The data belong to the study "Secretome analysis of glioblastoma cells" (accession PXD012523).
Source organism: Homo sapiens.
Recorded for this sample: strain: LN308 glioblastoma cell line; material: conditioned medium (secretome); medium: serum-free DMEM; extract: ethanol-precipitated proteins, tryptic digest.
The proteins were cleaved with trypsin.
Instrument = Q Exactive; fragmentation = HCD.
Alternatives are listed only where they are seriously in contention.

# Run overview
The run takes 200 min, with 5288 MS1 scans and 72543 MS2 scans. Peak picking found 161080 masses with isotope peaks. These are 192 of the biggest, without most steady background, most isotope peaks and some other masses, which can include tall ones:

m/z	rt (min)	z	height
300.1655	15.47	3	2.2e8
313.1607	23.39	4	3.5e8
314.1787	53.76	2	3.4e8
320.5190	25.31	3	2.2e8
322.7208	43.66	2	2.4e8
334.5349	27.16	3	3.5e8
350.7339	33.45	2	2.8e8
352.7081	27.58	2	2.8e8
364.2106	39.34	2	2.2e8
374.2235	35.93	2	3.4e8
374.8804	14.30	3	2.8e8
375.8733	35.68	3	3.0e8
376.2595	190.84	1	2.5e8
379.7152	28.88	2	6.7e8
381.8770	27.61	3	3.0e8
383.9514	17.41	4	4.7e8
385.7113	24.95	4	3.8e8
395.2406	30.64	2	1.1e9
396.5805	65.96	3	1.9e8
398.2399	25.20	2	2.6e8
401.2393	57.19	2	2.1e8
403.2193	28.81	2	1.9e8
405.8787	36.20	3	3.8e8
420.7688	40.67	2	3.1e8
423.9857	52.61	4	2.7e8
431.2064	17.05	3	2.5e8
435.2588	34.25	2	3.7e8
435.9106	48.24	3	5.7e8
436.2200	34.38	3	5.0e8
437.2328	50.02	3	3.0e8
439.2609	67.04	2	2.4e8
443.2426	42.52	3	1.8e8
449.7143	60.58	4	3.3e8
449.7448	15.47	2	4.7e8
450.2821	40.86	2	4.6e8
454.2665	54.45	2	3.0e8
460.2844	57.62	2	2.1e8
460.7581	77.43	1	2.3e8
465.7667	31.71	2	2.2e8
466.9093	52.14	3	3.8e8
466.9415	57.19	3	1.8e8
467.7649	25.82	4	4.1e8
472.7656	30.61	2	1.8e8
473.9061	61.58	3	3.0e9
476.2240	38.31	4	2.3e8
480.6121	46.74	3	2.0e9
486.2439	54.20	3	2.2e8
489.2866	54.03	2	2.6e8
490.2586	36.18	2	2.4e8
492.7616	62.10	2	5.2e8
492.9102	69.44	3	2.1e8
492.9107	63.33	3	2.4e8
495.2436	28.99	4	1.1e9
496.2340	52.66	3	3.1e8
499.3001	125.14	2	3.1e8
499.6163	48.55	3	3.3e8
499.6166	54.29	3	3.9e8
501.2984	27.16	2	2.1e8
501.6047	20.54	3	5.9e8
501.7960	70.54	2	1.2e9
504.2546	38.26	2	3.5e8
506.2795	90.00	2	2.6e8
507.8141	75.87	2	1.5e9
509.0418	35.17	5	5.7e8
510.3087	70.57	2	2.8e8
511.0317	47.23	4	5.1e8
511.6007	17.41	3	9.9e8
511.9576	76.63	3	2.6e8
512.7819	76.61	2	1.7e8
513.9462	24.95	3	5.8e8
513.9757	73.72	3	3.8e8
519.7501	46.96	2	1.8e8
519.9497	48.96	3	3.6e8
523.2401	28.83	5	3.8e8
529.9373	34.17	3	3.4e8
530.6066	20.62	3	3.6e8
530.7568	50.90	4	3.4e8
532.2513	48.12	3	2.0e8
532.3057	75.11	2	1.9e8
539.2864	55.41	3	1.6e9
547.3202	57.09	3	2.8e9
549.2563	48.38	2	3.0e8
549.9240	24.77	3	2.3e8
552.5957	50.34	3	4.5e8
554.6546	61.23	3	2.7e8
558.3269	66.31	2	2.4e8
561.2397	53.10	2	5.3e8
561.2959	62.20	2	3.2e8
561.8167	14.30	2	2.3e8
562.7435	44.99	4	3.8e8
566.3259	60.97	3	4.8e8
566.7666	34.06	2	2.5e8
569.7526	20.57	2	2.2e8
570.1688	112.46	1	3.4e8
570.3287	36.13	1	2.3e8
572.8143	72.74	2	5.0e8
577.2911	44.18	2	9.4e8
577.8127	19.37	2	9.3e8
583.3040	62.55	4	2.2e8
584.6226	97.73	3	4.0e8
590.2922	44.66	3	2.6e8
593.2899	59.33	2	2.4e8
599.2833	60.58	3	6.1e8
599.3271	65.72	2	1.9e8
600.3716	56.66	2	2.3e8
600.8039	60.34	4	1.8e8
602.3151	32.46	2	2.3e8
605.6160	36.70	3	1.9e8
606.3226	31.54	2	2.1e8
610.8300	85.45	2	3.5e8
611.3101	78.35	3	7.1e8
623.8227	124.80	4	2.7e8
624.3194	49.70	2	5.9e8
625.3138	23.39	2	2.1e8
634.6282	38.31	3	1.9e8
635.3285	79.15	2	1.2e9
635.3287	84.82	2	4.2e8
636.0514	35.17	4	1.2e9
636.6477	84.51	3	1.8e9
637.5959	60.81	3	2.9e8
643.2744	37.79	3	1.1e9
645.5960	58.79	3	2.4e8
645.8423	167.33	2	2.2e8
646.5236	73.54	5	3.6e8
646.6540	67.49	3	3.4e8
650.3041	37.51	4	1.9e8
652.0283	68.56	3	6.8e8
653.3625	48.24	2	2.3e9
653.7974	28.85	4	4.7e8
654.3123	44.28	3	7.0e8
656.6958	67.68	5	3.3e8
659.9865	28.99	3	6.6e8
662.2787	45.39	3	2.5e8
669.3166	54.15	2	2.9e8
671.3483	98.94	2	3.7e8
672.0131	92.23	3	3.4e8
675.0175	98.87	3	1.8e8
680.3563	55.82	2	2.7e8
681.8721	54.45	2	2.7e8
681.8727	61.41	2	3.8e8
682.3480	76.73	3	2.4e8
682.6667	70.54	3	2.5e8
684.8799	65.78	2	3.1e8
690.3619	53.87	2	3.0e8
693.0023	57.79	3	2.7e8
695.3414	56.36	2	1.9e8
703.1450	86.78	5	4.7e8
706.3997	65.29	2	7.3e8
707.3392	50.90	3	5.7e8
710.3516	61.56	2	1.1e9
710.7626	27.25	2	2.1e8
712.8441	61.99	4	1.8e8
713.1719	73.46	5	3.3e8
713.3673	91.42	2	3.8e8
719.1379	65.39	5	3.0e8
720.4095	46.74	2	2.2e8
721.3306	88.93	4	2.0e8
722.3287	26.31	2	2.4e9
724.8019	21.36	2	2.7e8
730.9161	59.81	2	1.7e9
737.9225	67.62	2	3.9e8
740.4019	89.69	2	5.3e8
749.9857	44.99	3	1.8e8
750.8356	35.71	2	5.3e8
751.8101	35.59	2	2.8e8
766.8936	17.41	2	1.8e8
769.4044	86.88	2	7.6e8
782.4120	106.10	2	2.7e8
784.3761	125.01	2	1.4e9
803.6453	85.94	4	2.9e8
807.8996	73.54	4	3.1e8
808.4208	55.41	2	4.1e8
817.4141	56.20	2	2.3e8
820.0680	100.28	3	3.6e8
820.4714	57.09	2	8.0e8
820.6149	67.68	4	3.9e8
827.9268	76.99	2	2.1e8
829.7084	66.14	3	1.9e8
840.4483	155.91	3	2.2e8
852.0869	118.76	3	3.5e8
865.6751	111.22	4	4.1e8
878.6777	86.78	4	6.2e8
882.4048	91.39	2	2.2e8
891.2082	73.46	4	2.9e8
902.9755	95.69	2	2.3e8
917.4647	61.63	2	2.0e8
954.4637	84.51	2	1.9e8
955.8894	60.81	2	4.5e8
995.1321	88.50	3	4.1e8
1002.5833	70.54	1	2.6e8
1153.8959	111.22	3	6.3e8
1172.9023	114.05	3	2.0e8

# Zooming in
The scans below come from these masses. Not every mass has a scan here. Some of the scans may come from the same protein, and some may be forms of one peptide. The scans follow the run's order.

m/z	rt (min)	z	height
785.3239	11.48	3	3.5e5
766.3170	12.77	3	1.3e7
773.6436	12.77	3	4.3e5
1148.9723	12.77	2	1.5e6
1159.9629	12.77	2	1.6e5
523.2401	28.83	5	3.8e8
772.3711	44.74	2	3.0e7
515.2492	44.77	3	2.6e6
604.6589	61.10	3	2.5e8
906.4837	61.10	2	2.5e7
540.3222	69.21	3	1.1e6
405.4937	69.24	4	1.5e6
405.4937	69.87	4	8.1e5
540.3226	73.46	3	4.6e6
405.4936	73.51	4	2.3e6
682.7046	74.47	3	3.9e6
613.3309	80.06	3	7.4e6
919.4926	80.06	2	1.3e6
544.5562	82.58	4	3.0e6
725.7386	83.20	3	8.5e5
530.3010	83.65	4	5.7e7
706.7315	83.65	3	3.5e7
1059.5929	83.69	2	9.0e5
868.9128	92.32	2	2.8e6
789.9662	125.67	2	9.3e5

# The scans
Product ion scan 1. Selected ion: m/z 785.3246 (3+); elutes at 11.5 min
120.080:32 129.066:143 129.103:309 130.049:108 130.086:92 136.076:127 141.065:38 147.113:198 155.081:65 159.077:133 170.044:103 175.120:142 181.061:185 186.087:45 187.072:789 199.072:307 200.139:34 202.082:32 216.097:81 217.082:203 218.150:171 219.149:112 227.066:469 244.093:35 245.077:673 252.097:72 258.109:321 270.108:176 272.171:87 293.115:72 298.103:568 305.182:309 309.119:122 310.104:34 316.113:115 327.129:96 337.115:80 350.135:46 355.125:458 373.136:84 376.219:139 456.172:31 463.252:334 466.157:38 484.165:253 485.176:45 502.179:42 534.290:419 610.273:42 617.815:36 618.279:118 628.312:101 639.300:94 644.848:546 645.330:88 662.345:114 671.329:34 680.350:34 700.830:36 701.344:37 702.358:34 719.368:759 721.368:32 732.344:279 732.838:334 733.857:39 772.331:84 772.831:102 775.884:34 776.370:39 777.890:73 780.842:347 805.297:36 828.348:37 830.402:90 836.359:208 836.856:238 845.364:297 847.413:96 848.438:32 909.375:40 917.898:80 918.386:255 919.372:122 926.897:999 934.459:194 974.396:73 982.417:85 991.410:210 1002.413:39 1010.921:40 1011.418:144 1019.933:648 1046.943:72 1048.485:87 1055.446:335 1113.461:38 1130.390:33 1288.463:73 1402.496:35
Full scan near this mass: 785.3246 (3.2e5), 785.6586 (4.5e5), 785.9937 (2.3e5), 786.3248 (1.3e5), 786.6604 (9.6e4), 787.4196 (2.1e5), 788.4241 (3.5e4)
Interpreted peaks:
147.113	y1
218.150	y2
305.182	y3
376.219	y4
463.252	y5
534.290	y6
662.345	y7
719.368	y8
934.459	y10
700.830	y14²⁺
780.842	y15²⁺
845.364	y16²⁺
926.897	y17²⁺
991.410	y18²⁺
1019.933	y19²⁺
1055.446	y20²⁺
245.077	b2
316.113	b3
373.136	b4
502.179	b5
129.103	y1-H2O
130.086	y1-NH3
200.139	y2-H2O
830.402	y9-NH3
772.331	y15-NH3²⁺
836.359	y16-H2O²⁺
836.856	y16-NH3²⁺
917.898	y17-H2O²⁺
918.386	y17-NH3²⁺
982.417	y18-H2O²⁺
1010.921	y19-H2O²⁺
1011.418	y19-NH3²⁺
1046.943	y20-NH3²⁺
227.066	b2-H2O
298.103	b3-H2O
355.125	b4-H2O
484.165	b5-H2O
1130.390	b9-H2O
1288.463	b11-H2O
1402.496	b12-H2O
217.082	a2
129.066	internal AG
141.065	internal AS-H2O
159.077	internal AS
186.087	internal QG
187.072	internal DA
202.082	internal SN
216.097	internal SQ
244.093	internal DAG
258.109	internal AGE
293.115	internal EY
350.135	internal GEY
136.076	imm. Y
772.831	y15-NH3²⁺ isotope
Best hit: EDAGEYEC[+57.0215]H[+57.0215]ASNSQGQASASAK (leaning, 75%)
From: Insulin-like growth factor-binding protein 7 (IGFBP7, Q16270), if the peptide is right

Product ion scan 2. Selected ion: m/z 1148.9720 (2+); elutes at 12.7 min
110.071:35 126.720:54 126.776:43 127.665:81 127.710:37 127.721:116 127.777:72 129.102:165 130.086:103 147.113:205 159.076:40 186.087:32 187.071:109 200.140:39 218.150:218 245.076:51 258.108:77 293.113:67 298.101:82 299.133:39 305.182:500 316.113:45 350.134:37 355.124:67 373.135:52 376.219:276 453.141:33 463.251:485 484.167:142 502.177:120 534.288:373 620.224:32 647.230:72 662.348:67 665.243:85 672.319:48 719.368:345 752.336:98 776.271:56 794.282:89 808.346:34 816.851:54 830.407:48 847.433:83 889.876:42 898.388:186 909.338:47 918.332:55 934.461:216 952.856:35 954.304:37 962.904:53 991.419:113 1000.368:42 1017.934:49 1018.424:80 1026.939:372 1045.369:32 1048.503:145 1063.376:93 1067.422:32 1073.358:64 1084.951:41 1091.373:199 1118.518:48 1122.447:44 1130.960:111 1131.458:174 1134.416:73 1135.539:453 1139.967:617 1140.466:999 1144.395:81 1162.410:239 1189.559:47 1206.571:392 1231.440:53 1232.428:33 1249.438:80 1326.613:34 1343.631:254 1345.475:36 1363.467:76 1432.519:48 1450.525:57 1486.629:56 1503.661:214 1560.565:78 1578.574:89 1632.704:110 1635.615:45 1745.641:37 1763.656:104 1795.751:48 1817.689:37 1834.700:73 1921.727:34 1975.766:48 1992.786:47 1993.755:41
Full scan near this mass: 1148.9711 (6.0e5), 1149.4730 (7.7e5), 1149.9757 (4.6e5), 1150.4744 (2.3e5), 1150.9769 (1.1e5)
Interpreted peaks:
147.113	y1
218.150	y2
305.182	y3
376.219	y4
463.251	y5
534.288	y6
662.348	y7
719.368	y8
847.433	y9
934.461	y10
1048.503	y11
1135.539	y12
1206.571	y13
1343.631	y14
672.319	y14²⁺
1503.661	y15
752.336	y15²⁺
1632.704	y16
816.851	y16²⁺
1795.751	y17
898.388	y17²⁺
962.904	y18²⁺
991.419	y19²⁺
1026.939	y20²⁺
245.076	b2
316.113	b3
373.135	b4
502.177	b5
665.243	b6
794.282	b7
1091.373	b9
1162.410	b10
1249.438	b11
1450.525	b13
1578.574	b14
1763.656	b16
1834.700	b17
1921.727	b18
129.102	y1-H2O
130.086	y1-NH3
200.140	y2-H2O
830.407	y9-NH3
1326.613	y14-NH3
1486.629	y15-NH3
808.346	y16-NH3²⁺
889.876	y17-NH3²⁺
1017.934	y20-H2O²⁺
1018.424	y20-NH3²⁺
298.101	b3-H2O
355.124	b4-H2O
484.167	b5-H2O
647.230	b6-H2O
776.271	b7-H2O
1073.358	b9-H2O
1144.395	b10-H2O
1231.440	b11-H2O
1345.475	b12-H2O
1432.519	b13-H2O
1560.565	b14-H2O
1745.641	b16-H2O
909.338	b17-NH3²⁺
952.856	b18-NH3²⁺
1063.376	a9
1134.416	a10
1139.967	precursor-H2O²⁺
1140.466	precursor-NH3²⁺
159.076	internal AS
186.087	internal QG
187.071	internal DA
258.108	internal AGE
293.113	internal EY
350.134	internal GEY
453.141	internal YEC[+57.0215]
110.071	imm. H
Best hit: EDAGEYEC[+57.0215]HASNSQGQASASAK (confident, 99%)
From: Insulin-like growth factor-binding protein 7 (IGFBP7, Q16270)

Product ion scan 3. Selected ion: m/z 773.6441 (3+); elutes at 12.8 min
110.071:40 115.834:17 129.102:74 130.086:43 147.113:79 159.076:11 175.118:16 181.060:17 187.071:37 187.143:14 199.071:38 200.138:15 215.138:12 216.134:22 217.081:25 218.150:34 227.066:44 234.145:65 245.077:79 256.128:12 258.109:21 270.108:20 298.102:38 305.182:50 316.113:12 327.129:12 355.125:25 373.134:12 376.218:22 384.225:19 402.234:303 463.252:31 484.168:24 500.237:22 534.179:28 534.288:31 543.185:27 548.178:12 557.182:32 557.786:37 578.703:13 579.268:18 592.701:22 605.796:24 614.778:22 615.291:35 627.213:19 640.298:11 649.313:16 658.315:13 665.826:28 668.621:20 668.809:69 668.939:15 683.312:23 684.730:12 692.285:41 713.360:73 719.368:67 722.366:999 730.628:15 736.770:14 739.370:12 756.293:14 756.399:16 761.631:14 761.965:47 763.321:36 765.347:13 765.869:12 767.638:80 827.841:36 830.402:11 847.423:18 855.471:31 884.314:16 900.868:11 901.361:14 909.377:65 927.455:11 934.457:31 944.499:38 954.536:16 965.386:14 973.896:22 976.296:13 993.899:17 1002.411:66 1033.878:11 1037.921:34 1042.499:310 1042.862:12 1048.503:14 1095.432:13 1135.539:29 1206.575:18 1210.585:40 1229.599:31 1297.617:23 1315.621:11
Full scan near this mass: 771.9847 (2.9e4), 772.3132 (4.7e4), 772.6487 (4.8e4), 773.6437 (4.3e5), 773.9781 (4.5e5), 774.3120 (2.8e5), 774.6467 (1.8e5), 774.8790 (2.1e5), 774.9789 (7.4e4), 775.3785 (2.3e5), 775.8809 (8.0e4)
Compared with scan 2, this peptide measures about 21.98 Da heavier. The peaks in common include scan 2's y5, y6, y8, y9, y10, y11, y12 and y13. Moved by the same mass, divided by the ion's charge: scan 2's y16²⁺ to 827.841, y17²⁺ to 909.377, y18²⁺ to 973.896, y19²⁺ to 1002.411, y20²⁺ to 1037.921.
Interpreted peaks:
147.113	y1
218.150	y2
305.182	y3
376.218	y4
463.252	y5
534.288	y6
719.368	y8
847.423	y9
934.457	y10
1048.503	y11
1135.539	y12
1206.575	y13
827.841	y16²⁺
909.377	y17²⁺
973.896	y18²⁺
1002.411	y19²⁺
1037.921	y20²⁺
692.285	y20³⁺
1095.432	y21²⁺
730.628	y21³⁺
245.077	b2
316.113	b3
373.134	b4
976.296	b8
557.182	b9²⁺
592.701	b10²⁺
129.102	y1-H2O
130.086	y1-NH3
200.138	y2-H2O
830.402	y9-NH3
900.868	y17-NH3²⁺
965.386	y18-NH3²⁺
993.899	y19-NH3²⁺
227.066	b2-H2O
298.102	b3-H2O
355.125	b4-H2O
484.168	b5-H2O
548.178	b9-H2O²⁺
627.213	b11-H2O²⁺
684.730	b12-NH3²⁺
884.314	b16-H2O²⁺
217.081	a2
767.638	precursor-H2O³⁺
258.109	internal AGE
110.071	imm. H
Best hit: EDAGEYEC[+57.0215]HASNSQGQASASAK + a sodium ion in place of a proton (+21.982 Da) (site open) (fairly confident, 90%)
From: Insulin-like growth factor-binding protein 7 (IGFBP7, Q16270)

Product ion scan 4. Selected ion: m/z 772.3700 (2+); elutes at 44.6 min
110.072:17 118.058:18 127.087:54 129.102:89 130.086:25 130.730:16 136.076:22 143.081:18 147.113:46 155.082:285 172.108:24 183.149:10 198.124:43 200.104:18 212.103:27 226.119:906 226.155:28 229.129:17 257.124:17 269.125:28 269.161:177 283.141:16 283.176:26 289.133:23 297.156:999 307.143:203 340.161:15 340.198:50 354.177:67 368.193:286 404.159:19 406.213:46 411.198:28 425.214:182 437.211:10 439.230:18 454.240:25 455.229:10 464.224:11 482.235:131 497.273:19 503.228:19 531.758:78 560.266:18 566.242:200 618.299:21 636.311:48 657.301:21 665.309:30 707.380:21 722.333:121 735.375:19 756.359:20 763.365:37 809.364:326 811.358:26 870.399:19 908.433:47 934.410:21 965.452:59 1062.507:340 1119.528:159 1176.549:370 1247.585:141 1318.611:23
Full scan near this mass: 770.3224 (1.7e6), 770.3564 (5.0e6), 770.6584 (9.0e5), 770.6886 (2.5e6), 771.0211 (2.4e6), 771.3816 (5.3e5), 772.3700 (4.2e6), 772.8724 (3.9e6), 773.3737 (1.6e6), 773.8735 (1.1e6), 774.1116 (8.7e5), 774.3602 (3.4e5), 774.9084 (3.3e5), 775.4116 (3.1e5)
Interpreted peaks:
147.113	y1
307.143	y2
406.213	y3
566.242	y4
665.309	y5
722.333	y6
809.364	y7
908.433	y8
965.452	y9
1062.507	y10
531.758	y10²⁺
1119.528	y11
560.266	y11²⁺
1176.549	y12
1247.585	y13
155.082	b2
226.119	b3
297.156	b4
368.193	b5
425.214	b6
482.235	b7
636.311	b9
735.375	b10
129.102	y1-H2O
130.086	y1-NH3
289.133	y2-H2O
464.224	b7-H2O
618.299	b9-H2O
127.087	a2
198.124	a3
269.161	a4
340.198	a5
454.240	a7
707.380	a10
763.365	precursor-H2O²⁺
143.081	internal AA
200.104	internal GAA
212.103	internal GGP
257.124	internal AAGG
269.125	internal GGPG
283.141	internal AGGP
404.159	internal SGVC[+57.0215]
497.273	internal PGVSGV
Best hit: [+26.0157]-AGAAAGGPGVSGVC[+57.0215]VC[+57.0215]K (fairly confident, 90%)
From: Insulin-like growth factor-binding protein 7 (IGFBP7, Q16270)

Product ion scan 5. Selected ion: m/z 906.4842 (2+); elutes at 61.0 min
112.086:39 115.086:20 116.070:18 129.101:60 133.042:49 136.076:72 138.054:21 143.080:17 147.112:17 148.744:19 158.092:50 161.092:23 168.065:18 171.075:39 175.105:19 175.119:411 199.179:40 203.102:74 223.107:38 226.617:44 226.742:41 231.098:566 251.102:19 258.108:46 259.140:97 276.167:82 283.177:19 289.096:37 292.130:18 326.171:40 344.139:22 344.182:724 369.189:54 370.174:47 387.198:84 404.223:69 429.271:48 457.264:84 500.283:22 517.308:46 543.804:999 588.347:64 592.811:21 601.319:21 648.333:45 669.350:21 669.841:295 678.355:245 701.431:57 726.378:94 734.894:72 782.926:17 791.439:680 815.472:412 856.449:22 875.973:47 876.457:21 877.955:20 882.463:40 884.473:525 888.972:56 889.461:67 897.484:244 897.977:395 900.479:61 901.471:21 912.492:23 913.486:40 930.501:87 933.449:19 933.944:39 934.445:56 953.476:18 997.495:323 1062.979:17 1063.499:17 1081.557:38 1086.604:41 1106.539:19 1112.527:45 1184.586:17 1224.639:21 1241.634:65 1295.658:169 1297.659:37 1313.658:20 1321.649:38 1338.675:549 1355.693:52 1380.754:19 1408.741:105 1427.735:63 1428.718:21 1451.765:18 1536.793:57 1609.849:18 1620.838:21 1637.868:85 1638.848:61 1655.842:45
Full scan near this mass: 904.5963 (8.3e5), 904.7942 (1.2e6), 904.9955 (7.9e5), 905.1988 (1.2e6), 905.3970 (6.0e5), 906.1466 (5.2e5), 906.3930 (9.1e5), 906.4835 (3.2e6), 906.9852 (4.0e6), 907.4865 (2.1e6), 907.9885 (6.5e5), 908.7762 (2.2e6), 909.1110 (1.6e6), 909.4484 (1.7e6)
Interpreted peaks:
175.119	y1
276.167	y2
404.223	y3
517.308	y4
588.347	y5
701.431	y6
815.472	y7
930.501	y8
1086.604	y9
543.804	y9²⁺
601.319	y10²⁺
1355.693	y12
678.355	y12²⁺
734.894	y13²⁺
791.439	y14²⁺
231.098	b2
344.182	b3
457.264	b4
882.463	b8
997.495	b9
1295.658	b12
648.333	b12²⁺
1408.741	b13
1536.793	b14
158.092	y1-NH3
259.140	y2-NH3
387.198	y3-NH3
500.283	y4-NH3
912.492	y8-H2O
592.811	y10-NH3²⁺
1241.634	y11-NH3
1338.675	y12-NH3
669.350	y12-H2O²⁺
669.841	y12-NH3²⁺
1451.765	y13-NH3
782.926	y14-NH3²⁺
326.171	b3-H2O
1620.838	b15-NH3
203.102	a2
429.271	a4
1380.754	a13
897.484	precursor-H2O²⁺
897.977	precursor-NH3²⁺
112.086	imm. R-NH3
Best hit: TELLPGDRDNLAIQTR (confident, 99%)
From: Insulin-like growth factor-binding protein 7 (IGFBP7, Q16270)

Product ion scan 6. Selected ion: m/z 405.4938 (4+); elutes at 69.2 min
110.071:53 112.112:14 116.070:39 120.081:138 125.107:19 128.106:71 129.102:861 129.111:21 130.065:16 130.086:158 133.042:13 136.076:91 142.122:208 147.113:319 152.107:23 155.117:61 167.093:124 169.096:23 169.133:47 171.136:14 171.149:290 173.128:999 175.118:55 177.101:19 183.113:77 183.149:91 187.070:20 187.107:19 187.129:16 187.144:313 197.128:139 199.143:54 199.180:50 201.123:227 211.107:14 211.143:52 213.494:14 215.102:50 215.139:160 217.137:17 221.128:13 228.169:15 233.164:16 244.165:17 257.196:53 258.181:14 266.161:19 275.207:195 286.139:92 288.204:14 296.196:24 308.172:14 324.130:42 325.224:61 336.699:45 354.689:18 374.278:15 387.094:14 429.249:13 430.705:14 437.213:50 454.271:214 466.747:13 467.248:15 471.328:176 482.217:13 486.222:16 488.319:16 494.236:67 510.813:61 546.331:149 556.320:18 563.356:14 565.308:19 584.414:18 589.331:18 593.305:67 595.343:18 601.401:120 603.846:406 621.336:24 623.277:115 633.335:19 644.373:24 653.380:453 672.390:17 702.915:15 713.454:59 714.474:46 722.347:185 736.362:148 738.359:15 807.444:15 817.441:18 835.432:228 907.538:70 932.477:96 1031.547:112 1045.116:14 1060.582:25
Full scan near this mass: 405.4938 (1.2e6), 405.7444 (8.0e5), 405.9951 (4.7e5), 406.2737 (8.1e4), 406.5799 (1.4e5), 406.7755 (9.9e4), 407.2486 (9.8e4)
Interpreted peaks:
147.113	y1
275.207	y2
374.278	y3
471.328	y4
584.414	y5
713.454	y6
907.538	y7
454.271	y7²⁺
510.813	y8²⁺
546.331	y9²⁺
603.846	y10²⁺
653.380	y11²⁺
702.915	y12²⁺
215.139	b2
129.102	y1-H2O
130.086	y1-NH3
257.196	y2-H2O
258.181	y2-NH3
644.373	y11-H2O²⁺
197.128	b2-H2O
296.196	b3-H2O
187.144	a2
286.139	internal VDA
325.224	internal PVK
437.213	internal LH[+57.0215]E
494.236	internal DALH[+57.0215]
110.071	imm. H
Best hit: ITVVDALH[+57.0215]EIPVKK (leaning, 75%)
From: Insulin-like growth factor-binding protein 7 (IGFBP7, Q16270), if the peptide is right

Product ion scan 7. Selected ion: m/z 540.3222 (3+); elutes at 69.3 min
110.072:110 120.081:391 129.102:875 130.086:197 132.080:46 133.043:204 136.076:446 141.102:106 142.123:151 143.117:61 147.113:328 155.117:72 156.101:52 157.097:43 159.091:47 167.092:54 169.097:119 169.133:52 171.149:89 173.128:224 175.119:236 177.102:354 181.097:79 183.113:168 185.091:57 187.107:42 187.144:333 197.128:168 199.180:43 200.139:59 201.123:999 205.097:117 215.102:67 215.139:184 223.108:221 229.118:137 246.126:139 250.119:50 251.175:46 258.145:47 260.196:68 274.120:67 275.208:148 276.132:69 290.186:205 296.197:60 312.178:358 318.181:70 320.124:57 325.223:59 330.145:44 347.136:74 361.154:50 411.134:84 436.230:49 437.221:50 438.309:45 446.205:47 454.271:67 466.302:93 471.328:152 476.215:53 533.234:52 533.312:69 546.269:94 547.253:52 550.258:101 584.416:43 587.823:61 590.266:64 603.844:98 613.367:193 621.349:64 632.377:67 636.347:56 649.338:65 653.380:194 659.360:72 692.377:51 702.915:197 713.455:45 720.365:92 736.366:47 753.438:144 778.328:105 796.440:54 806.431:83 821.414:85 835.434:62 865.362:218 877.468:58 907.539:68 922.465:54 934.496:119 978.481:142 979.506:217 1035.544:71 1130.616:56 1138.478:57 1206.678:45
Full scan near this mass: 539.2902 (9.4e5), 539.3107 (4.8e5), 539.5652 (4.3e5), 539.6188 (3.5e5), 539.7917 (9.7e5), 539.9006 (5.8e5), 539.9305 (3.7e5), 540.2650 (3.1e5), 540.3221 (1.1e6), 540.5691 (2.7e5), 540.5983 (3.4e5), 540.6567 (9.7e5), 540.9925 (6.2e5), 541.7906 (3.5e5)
Interpreted peaks:
147.113	y1
275.208	y2
471.328	y4
584.416	y5
713.455	y6
907.539	y7
454.271	y7²⁺
1206.678	y10
603.844	y10²⁺
653.380	y11²⁺
702.915	y12²⁺
753.438	y13²⁺
215.139	b2
1035.544	b9
129.102	y1-H2O
130.086	y1-NH3
197.128	b2-H2O
296.197	b3-H2O
1130.616	b10-H2O
187.144	a2
325.223	internal PVK
438.309	internal IPVK
110.072	imm. H
Best hit: ITVVDALH[+57.0215]EIPVKK (fairly confident, 90%)
From: Insulin-like growth factor-binding protein 7 (IGFBP7, Q16270)

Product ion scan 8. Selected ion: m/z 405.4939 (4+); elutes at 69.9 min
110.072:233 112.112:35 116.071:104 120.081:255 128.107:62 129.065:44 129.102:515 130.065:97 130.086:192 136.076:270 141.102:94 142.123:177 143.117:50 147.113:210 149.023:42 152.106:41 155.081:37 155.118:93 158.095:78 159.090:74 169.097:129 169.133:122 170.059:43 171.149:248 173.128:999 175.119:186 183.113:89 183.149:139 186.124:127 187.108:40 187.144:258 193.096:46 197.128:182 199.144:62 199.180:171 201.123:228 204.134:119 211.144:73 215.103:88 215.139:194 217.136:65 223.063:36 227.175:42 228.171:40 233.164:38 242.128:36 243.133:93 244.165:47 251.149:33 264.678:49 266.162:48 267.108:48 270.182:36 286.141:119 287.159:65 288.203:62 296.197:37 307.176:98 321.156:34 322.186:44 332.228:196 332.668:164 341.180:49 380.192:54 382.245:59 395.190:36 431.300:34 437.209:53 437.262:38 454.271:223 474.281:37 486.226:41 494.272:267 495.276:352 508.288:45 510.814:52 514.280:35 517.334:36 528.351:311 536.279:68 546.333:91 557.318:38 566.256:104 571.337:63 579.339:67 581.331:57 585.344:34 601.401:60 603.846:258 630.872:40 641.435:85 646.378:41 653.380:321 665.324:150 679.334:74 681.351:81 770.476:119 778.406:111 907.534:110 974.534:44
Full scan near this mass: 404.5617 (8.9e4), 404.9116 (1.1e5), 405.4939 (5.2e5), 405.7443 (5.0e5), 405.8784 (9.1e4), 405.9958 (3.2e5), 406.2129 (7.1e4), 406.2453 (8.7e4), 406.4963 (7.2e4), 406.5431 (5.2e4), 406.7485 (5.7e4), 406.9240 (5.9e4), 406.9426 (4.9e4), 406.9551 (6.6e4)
The same neutral mass as scan 7, at another charge. A modification may sit on another residue here, which would move the fragments between the two sites. Recurring here: that scan's b2, y1, y7, y7²⁺, y10²⁺ and y11²⁺.
Interpreted peaks:
147.113	y1
332.228	y2
431.300	y3
528.351	y4
264.678	y4²⁺
641.435	y5
770.476	y6
907.534	y7
454.271	y7²⁺
510.814	y8²⁺
546.333	y9²⁺
603.846	y10²⁺
653.380	y11²⁺
215.139	b2
129.102	y1-H2O
130.086	y1-NH3
197.128	b2-H2O
296.197	b3-H2O
581.331	b6-H2O
187.144	a2
286.141	internal VDA
322.186	internal ALH
380.192	internal LHE
382.245	internal PVK[+57.0215]
110.072	imm. H
Best hit: ITVVDALHEIPVK[+57.0215]K (leaning, 75%)
From: Insulin-like growth factor-binding protein 7 (IGFBP7, Q16270), if the peptide is right

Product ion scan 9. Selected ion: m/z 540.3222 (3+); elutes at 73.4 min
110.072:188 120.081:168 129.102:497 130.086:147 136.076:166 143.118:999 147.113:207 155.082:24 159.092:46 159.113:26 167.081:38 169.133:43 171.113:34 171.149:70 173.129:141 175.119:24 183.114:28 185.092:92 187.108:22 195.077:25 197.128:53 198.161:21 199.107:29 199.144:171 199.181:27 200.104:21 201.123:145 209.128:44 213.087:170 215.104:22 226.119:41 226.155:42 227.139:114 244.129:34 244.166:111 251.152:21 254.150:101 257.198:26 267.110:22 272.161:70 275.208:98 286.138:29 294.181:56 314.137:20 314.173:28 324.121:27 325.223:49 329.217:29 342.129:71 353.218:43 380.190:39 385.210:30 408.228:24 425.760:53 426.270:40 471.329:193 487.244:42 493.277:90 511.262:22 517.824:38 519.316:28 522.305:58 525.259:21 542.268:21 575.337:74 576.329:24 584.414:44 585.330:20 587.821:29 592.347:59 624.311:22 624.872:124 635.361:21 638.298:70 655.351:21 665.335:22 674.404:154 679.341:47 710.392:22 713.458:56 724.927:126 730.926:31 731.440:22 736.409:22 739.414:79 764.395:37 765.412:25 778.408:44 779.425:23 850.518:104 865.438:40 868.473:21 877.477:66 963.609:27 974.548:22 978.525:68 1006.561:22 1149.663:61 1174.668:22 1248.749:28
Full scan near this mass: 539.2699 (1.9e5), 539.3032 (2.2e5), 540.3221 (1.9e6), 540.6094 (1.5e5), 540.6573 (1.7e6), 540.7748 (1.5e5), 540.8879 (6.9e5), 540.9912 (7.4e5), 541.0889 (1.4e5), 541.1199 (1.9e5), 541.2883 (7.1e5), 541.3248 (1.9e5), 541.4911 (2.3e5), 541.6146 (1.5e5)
Same precursor as scan 7, but 4 min later. A modification may sit on another residue here, which would move the fragments between the two sites. Recurring here: scan 7's y1, y2, y4, y5 and y6.
Interpreted peaks:
147.113	y1
275.208	y2
471.329	y4
584.414	y5
713.458	y6
850.518	y7
425.760	y7²⁺
963.609	y8
517.824	y9²⁺
1149.663	y10
575.337	y10²⁺
1248.749	y11
624.872	y11²⁺
674.404	y12²⁺
724.927	y13²⁺
171.113	b1
272.161	b2
585.330	b5
129.102	y1-H2O
130.086	y1-NH3
257.198	y2-H2O
254.150	b2-H2O
353.218	b3-H2O
143.118	a1
244.166	a2
169.133	internal PV-CO
171.149	internal VV-CO
173.129	internal TV-CO
183.114	internal TV-H2O
187.108	internal VD-CO
197.128	internal PV
199.144	internal VV
201.123	internal TV
215.104	internal VD
251.152	internal LH
267.110	internal HE
286.138	internal VDA
314.173	internal VVD
325.223	internal PVK
385.210	internal VVDA
493.277	internal LHEI
110.072	imm. H
Best hit: [+57.0215]-ITVVDALHEIPVKK (fairly confident, 85%)
From: Insulin-like growth factor-binding protein 7 (IGFBP7, Q16270)

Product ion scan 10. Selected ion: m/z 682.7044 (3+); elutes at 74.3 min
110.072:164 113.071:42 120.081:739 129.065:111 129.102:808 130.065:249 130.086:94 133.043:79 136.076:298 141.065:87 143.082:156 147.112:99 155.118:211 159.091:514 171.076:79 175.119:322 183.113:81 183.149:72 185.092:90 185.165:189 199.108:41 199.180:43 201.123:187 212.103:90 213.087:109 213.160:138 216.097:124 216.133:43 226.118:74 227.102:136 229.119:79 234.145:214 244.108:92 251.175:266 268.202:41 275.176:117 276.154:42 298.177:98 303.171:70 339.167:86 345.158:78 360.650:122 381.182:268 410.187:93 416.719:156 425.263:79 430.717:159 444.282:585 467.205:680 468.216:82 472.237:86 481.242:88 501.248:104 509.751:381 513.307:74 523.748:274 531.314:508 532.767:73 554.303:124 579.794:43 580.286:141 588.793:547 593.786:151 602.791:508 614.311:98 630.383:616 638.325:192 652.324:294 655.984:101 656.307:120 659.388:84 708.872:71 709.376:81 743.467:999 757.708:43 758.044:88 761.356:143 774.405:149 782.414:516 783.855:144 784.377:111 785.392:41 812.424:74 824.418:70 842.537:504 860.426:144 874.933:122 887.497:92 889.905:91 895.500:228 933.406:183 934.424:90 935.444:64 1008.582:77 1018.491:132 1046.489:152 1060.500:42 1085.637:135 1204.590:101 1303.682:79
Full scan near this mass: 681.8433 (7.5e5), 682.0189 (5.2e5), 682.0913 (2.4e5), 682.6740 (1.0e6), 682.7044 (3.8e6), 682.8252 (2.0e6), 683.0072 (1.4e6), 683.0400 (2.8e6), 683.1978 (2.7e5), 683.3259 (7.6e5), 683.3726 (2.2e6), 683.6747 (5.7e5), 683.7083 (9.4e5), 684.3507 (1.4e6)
Interpreted peaks:
147.112	y1
234.145	y2
444.282	y4
531.314	y5
630.383	y6
743.467	y7
842.537	y8
1085.637	y10
141.065	b2
761.356	b7
381.182	b7²⁺
860.426	b8
430.717	b8²⁺
481.242	b9²⁺
1018.491	b10
509.751	b10²⁺
1204.590	b11
602.791	b11²⁺
652.324	b12²⁺
708.872	b13²⁺
129.102	y1-H2O
130.086	y1-NH3
216.133	y2-H2O
513.307	y5-H2O
614.311	b6-H2O
472.237	b9-H2O²⁺
593.786	b11-H2O²⁺
113.071	a2
183.113	internal VT-H2O
185.092	internal SP
185.165	internal VL-CO
199.108	internal PE-CO
201.123	internal VT
213.160	internal VL
227.102	internal PE
229.119	internal EV
244.108	internal GW
298.177	internal SPL
345.158	internal TGW
110.072	imm. H
159.091	imm. W
709.376	b13²⁺ isotope
Best hit: [+26.0157]-GGPEKHEVTGWVLVSPLSK (doubtful, 35%)
From: Insulin-like growth factor-binding protein 7 (IGFBP7, Q16270), if the peptide is right

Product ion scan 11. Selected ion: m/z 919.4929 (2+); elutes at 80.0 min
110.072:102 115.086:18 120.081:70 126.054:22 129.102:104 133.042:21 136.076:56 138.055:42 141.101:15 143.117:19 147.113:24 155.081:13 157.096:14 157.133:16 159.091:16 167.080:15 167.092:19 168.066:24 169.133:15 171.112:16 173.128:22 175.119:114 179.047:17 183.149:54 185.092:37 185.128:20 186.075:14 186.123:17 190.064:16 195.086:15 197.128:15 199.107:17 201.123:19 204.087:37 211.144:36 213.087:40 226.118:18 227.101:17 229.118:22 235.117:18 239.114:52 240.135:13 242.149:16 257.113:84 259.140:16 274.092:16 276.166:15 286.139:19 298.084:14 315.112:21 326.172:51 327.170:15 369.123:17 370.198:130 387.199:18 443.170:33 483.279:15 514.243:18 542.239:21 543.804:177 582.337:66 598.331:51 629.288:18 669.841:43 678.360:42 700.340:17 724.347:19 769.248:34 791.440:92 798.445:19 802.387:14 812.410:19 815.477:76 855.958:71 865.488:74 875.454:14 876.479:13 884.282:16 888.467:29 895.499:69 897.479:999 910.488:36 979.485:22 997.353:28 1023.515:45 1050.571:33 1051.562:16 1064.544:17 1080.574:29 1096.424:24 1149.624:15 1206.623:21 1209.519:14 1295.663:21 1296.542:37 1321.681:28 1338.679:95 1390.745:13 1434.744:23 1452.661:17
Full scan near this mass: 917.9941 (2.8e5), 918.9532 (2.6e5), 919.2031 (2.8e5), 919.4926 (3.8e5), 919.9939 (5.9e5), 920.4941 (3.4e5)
Against scan 5, this peptide measures about 26.02 Da heavier. Recurring here: scan 5's y1, y2, y7, y9²⁺, y12²⁺ and y14²⁺. Moved by the same mass: that scan's b2 to 257.113, b3 to 370.198, b4 to 483.279, b9 to 1023.515, b12 to 1321.681.
Interpreted peaks:
175.119	y1
276.166	y2
815.477	y7
543.804	y9²⁺
678.360	y12²⁺
791.440	y14²⁺
855.958	y15²⁺
257.113	b2
370.198	b3
483.279	b4
1023.515	b9
1321.681	b12
1434.744	b13
259.140	y2-NH3
387.199	y3-NH3
798.445	y7-NH3
1338.679	y12-NH3
669.841	y12-NH3²⁺
229.118	a2
910.488	precursor-H2O²⁺
Best hit: [+26.0157]-TELLPGDRDNLAIQTR (fairly confident, 85%)
From: Insulin-like growth factor-binding protein 7 (IGFBP7, Q16270)

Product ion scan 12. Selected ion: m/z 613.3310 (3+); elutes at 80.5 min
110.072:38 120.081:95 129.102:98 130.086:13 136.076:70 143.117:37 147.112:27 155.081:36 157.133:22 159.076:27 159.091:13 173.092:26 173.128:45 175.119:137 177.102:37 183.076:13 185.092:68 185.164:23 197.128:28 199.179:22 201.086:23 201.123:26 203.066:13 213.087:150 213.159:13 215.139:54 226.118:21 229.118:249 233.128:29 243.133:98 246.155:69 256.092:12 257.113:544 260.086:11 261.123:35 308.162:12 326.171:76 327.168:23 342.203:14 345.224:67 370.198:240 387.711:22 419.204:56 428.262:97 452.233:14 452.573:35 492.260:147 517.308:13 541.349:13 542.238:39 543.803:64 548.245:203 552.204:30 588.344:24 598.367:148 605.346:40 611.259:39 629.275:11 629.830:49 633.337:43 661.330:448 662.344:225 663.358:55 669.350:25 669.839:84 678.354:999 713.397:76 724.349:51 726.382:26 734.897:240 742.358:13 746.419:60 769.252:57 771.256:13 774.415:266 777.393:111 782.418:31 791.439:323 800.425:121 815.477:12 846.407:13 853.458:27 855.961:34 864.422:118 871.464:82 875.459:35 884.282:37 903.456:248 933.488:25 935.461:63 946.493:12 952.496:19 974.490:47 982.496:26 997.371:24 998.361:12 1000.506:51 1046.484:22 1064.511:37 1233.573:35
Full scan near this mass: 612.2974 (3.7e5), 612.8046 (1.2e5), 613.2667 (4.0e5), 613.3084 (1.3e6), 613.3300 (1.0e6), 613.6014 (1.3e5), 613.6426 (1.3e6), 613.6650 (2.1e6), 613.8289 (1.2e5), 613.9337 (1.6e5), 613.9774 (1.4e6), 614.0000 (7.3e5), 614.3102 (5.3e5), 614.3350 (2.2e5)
The same neutral mass as scan 11, at another charge and at about the same time. The peaks in common include that scan's b2, b3, y1, y7, y9²⁺, y12²⁺, y14²⁺ and y15²⁺.
Interpreted peaks:
175.119	y1
517.308	y4
588.344	y5
815.477	y7
543.803	y9²⁺
629.830	y11²⁺
678.354	y12²⁺
734.897	y13²⁺
791.439	y14²⁺
855.961	y15²⁺
257.113	b2
370.198	b3
669.350	y12-H2O²⁺
669.839	y12-NH3²⁺
726.382	y13-NH3²⁺
229.118	a2
342.203	a3
155.081	internal PG
215.139	internal EL-CO
243.133	internal EL
Best hit: [+26.0157]-TELLPGDRDNLAIQTR (leaning, 80%)
From: Insulin-like growth factor-binding protein 7 (IGFBP7, Q16270), if the peptide is right

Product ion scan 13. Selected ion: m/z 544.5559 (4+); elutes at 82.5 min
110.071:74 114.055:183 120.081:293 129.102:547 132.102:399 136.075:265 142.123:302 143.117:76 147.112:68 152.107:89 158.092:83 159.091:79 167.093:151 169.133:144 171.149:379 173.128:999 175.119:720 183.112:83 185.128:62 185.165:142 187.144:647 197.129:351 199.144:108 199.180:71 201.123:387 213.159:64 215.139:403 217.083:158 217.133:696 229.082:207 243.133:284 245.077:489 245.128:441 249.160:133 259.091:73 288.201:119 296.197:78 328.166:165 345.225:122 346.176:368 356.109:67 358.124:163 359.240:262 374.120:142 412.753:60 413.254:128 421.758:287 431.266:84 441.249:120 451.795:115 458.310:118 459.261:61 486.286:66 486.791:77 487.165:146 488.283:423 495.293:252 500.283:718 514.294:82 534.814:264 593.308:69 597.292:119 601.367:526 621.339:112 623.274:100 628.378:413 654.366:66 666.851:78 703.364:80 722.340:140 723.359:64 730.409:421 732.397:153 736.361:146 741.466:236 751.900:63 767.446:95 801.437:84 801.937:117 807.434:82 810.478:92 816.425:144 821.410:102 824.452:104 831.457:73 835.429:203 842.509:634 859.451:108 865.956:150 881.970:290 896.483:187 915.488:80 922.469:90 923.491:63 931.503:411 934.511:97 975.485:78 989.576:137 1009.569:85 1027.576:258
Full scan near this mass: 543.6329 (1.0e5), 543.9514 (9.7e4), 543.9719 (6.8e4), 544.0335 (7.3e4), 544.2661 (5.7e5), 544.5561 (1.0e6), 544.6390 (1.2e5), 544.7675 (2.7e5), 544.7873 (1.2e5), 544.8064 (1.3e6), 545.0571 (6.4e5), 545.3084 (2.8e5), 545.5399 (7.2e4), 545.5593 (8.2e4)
Interpreted peaks:
132.102	y1
703.364	y7
831.457	y8
1027.576	y10
514.294	y10²⁺
732.397	y13²⁺
824.452	y15²⁺
881.970	y16²⁺
931.503	y17²⁺
621.339	y17³⁺
654.366	y18³⁺
215.139	b2
243.133	y2-H2O
1009.569	y10-H2O
197.129	b2-H2O
296.197	b3-H2O
187.144	a2
110.071	imm. H
Best hit: ITVVDALH[+57.0215]EIPVKKGEGAEL (doubtful, 35%)
From: Insulin-like growth factor-binding protein 7 (IGFBP7, Q16270), if the peptide is right

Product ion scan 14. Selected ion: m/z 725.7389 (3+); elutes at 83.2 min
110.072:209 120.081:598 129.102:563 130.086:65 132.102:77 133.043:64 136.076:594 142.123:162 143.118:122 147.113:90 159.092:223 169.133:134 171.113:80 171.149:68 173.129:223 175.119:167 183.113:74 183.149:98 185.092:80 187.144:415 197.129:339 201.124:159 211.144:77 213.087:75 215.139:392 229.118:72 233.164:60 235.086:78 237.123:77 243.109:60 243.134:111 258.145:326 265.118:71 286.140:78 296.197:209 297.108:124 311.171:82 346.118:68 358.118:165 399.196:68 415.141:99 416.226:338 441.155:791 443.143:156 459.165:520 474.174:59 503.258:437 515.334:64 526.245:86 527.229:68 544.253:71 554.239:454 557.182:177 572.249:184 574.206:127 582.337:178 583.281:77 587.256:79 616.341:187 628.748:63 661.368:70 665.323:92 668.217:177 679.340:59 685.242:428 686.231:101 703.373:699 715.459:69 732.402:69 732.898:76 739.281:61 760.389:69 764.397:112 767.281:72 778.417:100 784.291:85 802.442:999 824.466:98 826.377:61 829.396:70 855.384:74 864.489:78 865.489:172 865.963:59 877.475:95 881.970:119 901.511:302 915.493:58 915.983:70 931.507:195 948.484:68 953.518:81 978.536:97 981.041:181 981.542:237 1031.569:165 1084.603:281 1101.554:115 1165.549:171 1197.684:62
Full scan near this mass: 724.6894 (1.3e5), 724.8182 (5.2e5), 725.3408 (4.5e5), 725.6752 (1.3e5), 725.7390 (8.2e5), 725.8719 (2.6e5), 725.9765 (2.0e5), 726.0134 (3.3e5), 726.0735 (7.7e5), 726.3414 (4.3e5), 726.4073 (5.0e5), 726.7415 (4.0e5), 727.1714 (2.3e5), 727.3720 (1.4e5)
Interpreted peaks:
132.102	y1
760.389	y7
1084.603	y10
1197.684	y11
732.402	y13²⁺
824.466	y15²⁺
881.970	y16²⁺
931.507	y17²⁺
981.041	y18²⁺
1031.569	y19²⁺
215.139	b2
978.536	b9
243.134	y2-H2O
197.129	b2-H2O
296.197	b3-H2O
187.144	a2
110.072	imm. H
732.898	y13²⁺ isotope
981.542	y18²⁺ isotope
Best hit: ITVVDALHEIPVKK[+57.0215]GEGAEL (doubtful, 35%); ITVVDALHEIPVK[+57.0215]KGEGAEL (doubtful, 20%); ITVVDALHEIPVKKGE[+57.0215]GAEL (doubtful, 10%)
Positional isomers that this scan does not fully resolve.
From: Insulin-like growth factor-binding protein 7 (IGFBP7, Q16270), if the peptide is right

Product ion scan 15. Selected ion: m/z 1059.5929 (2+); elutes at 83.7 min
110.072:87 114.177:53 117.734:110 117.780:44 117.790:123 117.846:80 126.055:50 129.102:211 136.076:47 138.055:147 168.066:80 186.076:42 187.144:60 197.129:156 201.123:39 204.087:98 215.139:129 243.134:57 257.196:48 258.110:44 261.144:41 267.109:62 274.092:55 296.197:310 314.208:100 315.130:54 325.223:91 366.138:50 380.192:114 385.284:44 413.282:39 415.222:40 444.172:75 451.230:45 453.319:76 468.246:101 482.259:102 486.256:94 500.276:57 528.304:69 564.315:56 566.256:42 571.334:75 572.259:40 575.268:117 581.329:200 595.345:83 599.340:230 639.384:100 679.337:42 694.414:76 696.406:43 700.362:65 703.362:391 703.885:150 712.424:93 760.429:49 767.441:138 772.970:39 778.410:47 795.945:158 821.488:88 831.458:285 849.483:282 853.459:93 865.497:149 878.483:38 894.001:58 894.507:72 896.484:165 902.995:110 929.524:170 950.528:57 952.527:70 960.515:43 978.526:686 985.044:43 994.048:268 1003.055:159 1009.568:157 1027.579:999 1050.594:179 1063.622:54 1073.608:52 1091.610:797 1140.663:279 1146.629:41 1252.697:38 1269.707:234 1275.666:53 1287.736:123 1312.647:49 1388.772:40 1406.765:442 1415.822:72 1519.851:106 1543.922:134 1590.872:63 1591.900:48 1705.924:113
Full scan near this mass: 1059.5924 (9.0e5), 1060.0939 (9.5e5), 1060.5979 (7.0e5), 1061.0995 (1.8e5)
Relative to scan 7, this peptide measures about 499.23 Da heavier. The peaks in common include scan 7's b2. Moved by the same mass, divided by the ion's charge: that scan's y7 to 1406.765 (y13 here), y7²⁺ to 703.885 (y13²⁺ here), y10 to 1705.924 (y16 here), y10²⁺ to 853.459 (y16²⁺ here), y11²⁺ to 902.995 (y17²⁺ here).
Interpreted peaks:
261.144	y2
575.268	y6
703.362	y7
831.458	y8
1027.579	y10
1140.663	y11
1269.707	y12
1406.765	y13
703.885	y13²⁺
1519.851	y14
760.429	y14²⁺
795.945	y15²⁺
1705.924	y16
853.459	y16²⁺
902.995	y17²⁺
952.527	y18²⁺
1003.055	y19²⁺
215.139	b2
314.208	b3
528.304	b5
599.340	b6
712.424	b7
849.483	b8
978.526	b9
1091.610	b10
1287.736	b12
1415.822	b13
1543.922	b14
865.497	b16²⁺
894.001	b17²⁺
929.524	b18²⁺
994.048	b19²⁺
243.134	y2-H2O
1009.568	y10-H2O
197.129	b2-H2O
296.197	b3-H2O
581.329	b6-H2O
694.414	b7-H2O
960.515	b9-H2O
1073.608	b10-H2O
985.044	b19-H2O²⁺
187.144	a2
821.488	a8
950.528	a9
1063.622	a10
1050.594	precursor-H2O²⁺
201.123	internal TV
257.196	internal KK
258.110	internal EGA
267.109	internal HE
315.130	internal GEGA
325.223	internal PVK
380.192	internal LHE
415.222	internal TVVD
451.230	internal ALHE
453.319	internal PVKK
639.384	internal PVKKGE
110.072	imm. H
894.507	b17²⁺ isotope
Best hit: ITVVDALHEIPVKKGEGAEL (confident, 99%)
From: Insulin-like growth factor-binding protein 7 (IGFBP7, Q16270)

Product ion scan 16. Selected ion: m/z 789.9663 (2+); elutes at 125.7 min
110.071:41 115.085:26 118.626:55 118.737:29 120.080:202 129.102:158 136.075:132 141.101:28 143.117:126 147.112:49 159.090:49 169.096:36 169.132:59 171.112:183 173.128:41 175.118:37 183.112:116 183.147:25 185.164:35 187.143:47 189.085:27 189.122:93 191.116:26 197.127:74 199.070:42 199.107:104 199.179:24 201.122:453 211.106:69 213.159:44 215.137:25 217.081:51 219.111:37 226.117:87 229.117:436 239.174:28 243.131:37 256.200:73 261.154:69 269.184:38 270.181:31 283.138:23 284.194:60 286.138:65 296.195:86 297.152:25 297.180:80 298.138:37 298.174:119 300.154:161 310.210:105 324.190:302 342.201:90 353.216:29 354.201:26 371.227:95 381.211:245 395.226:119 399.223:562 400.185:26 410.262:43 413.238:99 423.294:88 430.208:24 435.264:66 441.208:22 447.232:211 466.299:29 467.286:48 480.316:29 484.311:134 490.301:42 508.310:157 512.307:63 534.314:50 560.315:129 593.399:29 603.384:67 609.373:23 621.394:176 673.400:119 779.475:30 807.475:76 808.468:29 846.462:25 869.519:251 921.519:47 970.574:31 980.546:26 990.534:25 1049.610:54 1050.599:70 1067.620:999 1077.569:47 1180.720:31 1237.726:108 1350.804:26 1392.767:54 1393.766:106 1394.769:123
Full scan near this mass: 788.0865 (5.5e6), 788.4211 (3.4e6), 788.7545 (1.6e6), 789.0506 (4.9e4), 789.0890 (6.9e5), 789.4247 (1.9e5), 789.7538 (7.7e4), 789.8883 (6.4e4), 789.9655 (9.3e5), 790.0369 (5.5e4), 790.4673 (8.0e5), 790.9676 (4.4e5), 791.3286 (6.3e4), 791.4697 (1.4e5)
Interpreted peaks:
147.112	y1
261.154	y2
447.232	y3
560.315	y4
673.400	y5
869.519	y7
435.264	y7²⁺
970.574	y8
1067.620	y9
534.314	y9²⁺
1237.726	y11
1350.804	y12
229.117	b2
342.201	b3
399.223	b4
512.307	b5
129.102	y1-H2O
430.208	y3-NH3
1049.610	y9-H2O
1050.599	y9-NH3
211.106	b2-H2O
324.190	b3-H2O
381.211	b4-H2O
201.122	a2
371.227	a4
484.311	a5
143.117	internal IG-CO
169.132	internal PV-CO
171.112	internal IG
185.164	internal VI-CO
197.127	internal PV
199.107	internal PT
213.159	internal VI
270.181	internal VIG
284.194	internal IGI
298.174	internal TPV
310.210	internal PVL
395.226	internal PTPV
423.294	internal PVLI
508.310	internal PTPVL
609.373	internal PVLIW
621.394	internal PTPVLI
159.090	imm. W
Best hit: EVIGIPTPVLIWNK (confident, 99%)
From: Insulin-like growth factor-binding protein 7 (IGFBP7, Q16270)

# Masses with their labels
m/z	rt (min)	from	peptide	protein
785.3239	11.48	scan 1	EDAGEYEC[+57.0215]H[+57.0215]ASNSQGQASASAK (uncertain)	IGFBP7, if the peptide is right
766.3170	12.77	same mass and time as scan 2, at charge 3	EDAGEYEC[+57.0215]HASNSQGQASASAK	IGFBP7
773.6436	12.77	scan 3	EDAGEYEC[+57.0215]HASNSQGQASASAK with a sodium ion in place of a proton (+21.982 Da); the site is not settled	IGFBP7
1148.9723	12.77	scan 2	EDAGEYEC[+57.0215]HASNSQGQASASAK	IGFBP7
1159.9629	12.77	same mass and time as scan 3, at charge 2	EDAGEYEC[+57.0215]HASNSQGQASASAK and a sodium ion in place of a proton (+21.982 Da), position not fixed by the fragments	IGFBP7
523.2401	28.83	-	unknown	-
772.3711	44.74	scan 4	[+26.0157]-AGAAAGGPGVSGVC[+57.0215]VC[+57.0215]K	IGFBP7
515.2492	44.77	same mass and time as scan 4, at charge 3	[+26.0157]-AGAAAGGPGVSGVC[+57.0215]VC[+57.0215]K	IGFBP7
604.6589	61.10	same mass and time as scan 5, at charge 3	TELLPGDRDNLAIQTR	IGFBP7
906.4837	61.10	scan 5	TELLPGDRDNLAIQTR	IGFBP7
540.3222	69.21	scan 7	ITVVDALH[+57.0215]EIPVKK	IGFBP7
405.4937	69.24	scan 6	ITVVDALH[+57.0215]EIPVKK (uncertain)	IGFBP7, if the peptide is right
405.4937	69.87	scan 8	ITVVDALHEIPVK[+57.0215]K (uncertain)	IGFBP7, if the peptide is right
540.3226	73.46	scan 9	[+57.0215]-ITVVDALHEIPVKK	IGFBP7
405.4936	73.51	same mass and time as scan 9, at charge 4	[+57.0215]-ITVVDALHEIPVKK	IGFBP7
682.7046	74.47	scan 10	[+26.0157]-GGPEKHEVTGWVLVSPLSK (only a guess)	IGFBP7, if the peptide is right
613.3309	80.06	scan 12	[+26.0157]-TELLPGDRDNLAIQTR (uncertain)	IGFBP7, if the peptide is right
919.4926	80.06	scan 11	[+26.0157]-TELLPGDRDNLAIQTR	IGFBP7
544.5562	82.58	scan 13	ITVVDALH[+57.0215]EIPVKKGEGAEL (only a guess)	IGFBP7, if the peptide is right
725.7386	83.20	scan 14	ITVVDALHEIPVKK[+57.0215]GEGAEL (only a guess)	IGFBP7, if the peptide is right
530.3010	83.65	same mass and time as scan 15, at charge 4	ITVVDALHEIPVKKGEGAEL	IGFBP7
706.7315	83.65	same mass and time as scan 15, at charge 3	ITVVDALHEIPVKKGEGAEL	IGFBP7
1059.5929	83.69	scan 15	ITVVDALHEIPVKKGEGAEL	IGFBP7
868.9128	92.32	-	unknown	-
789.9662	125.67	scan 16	EVIGIPTPVLIWNK	IGFBP7

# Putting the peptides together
- Scans 2, 3, 4, 5, 7, 9, 11, 15 and 16: 6 peptides of Insulin-like growth factor-binding protein 7 (IGFBP7, Q16270). These scans cover residues 98-114, 182-195, 206-221 and 241-282 of its 282 residues. Scans 1, 6, 8, 10, 12, 13 and 14 may belong here too.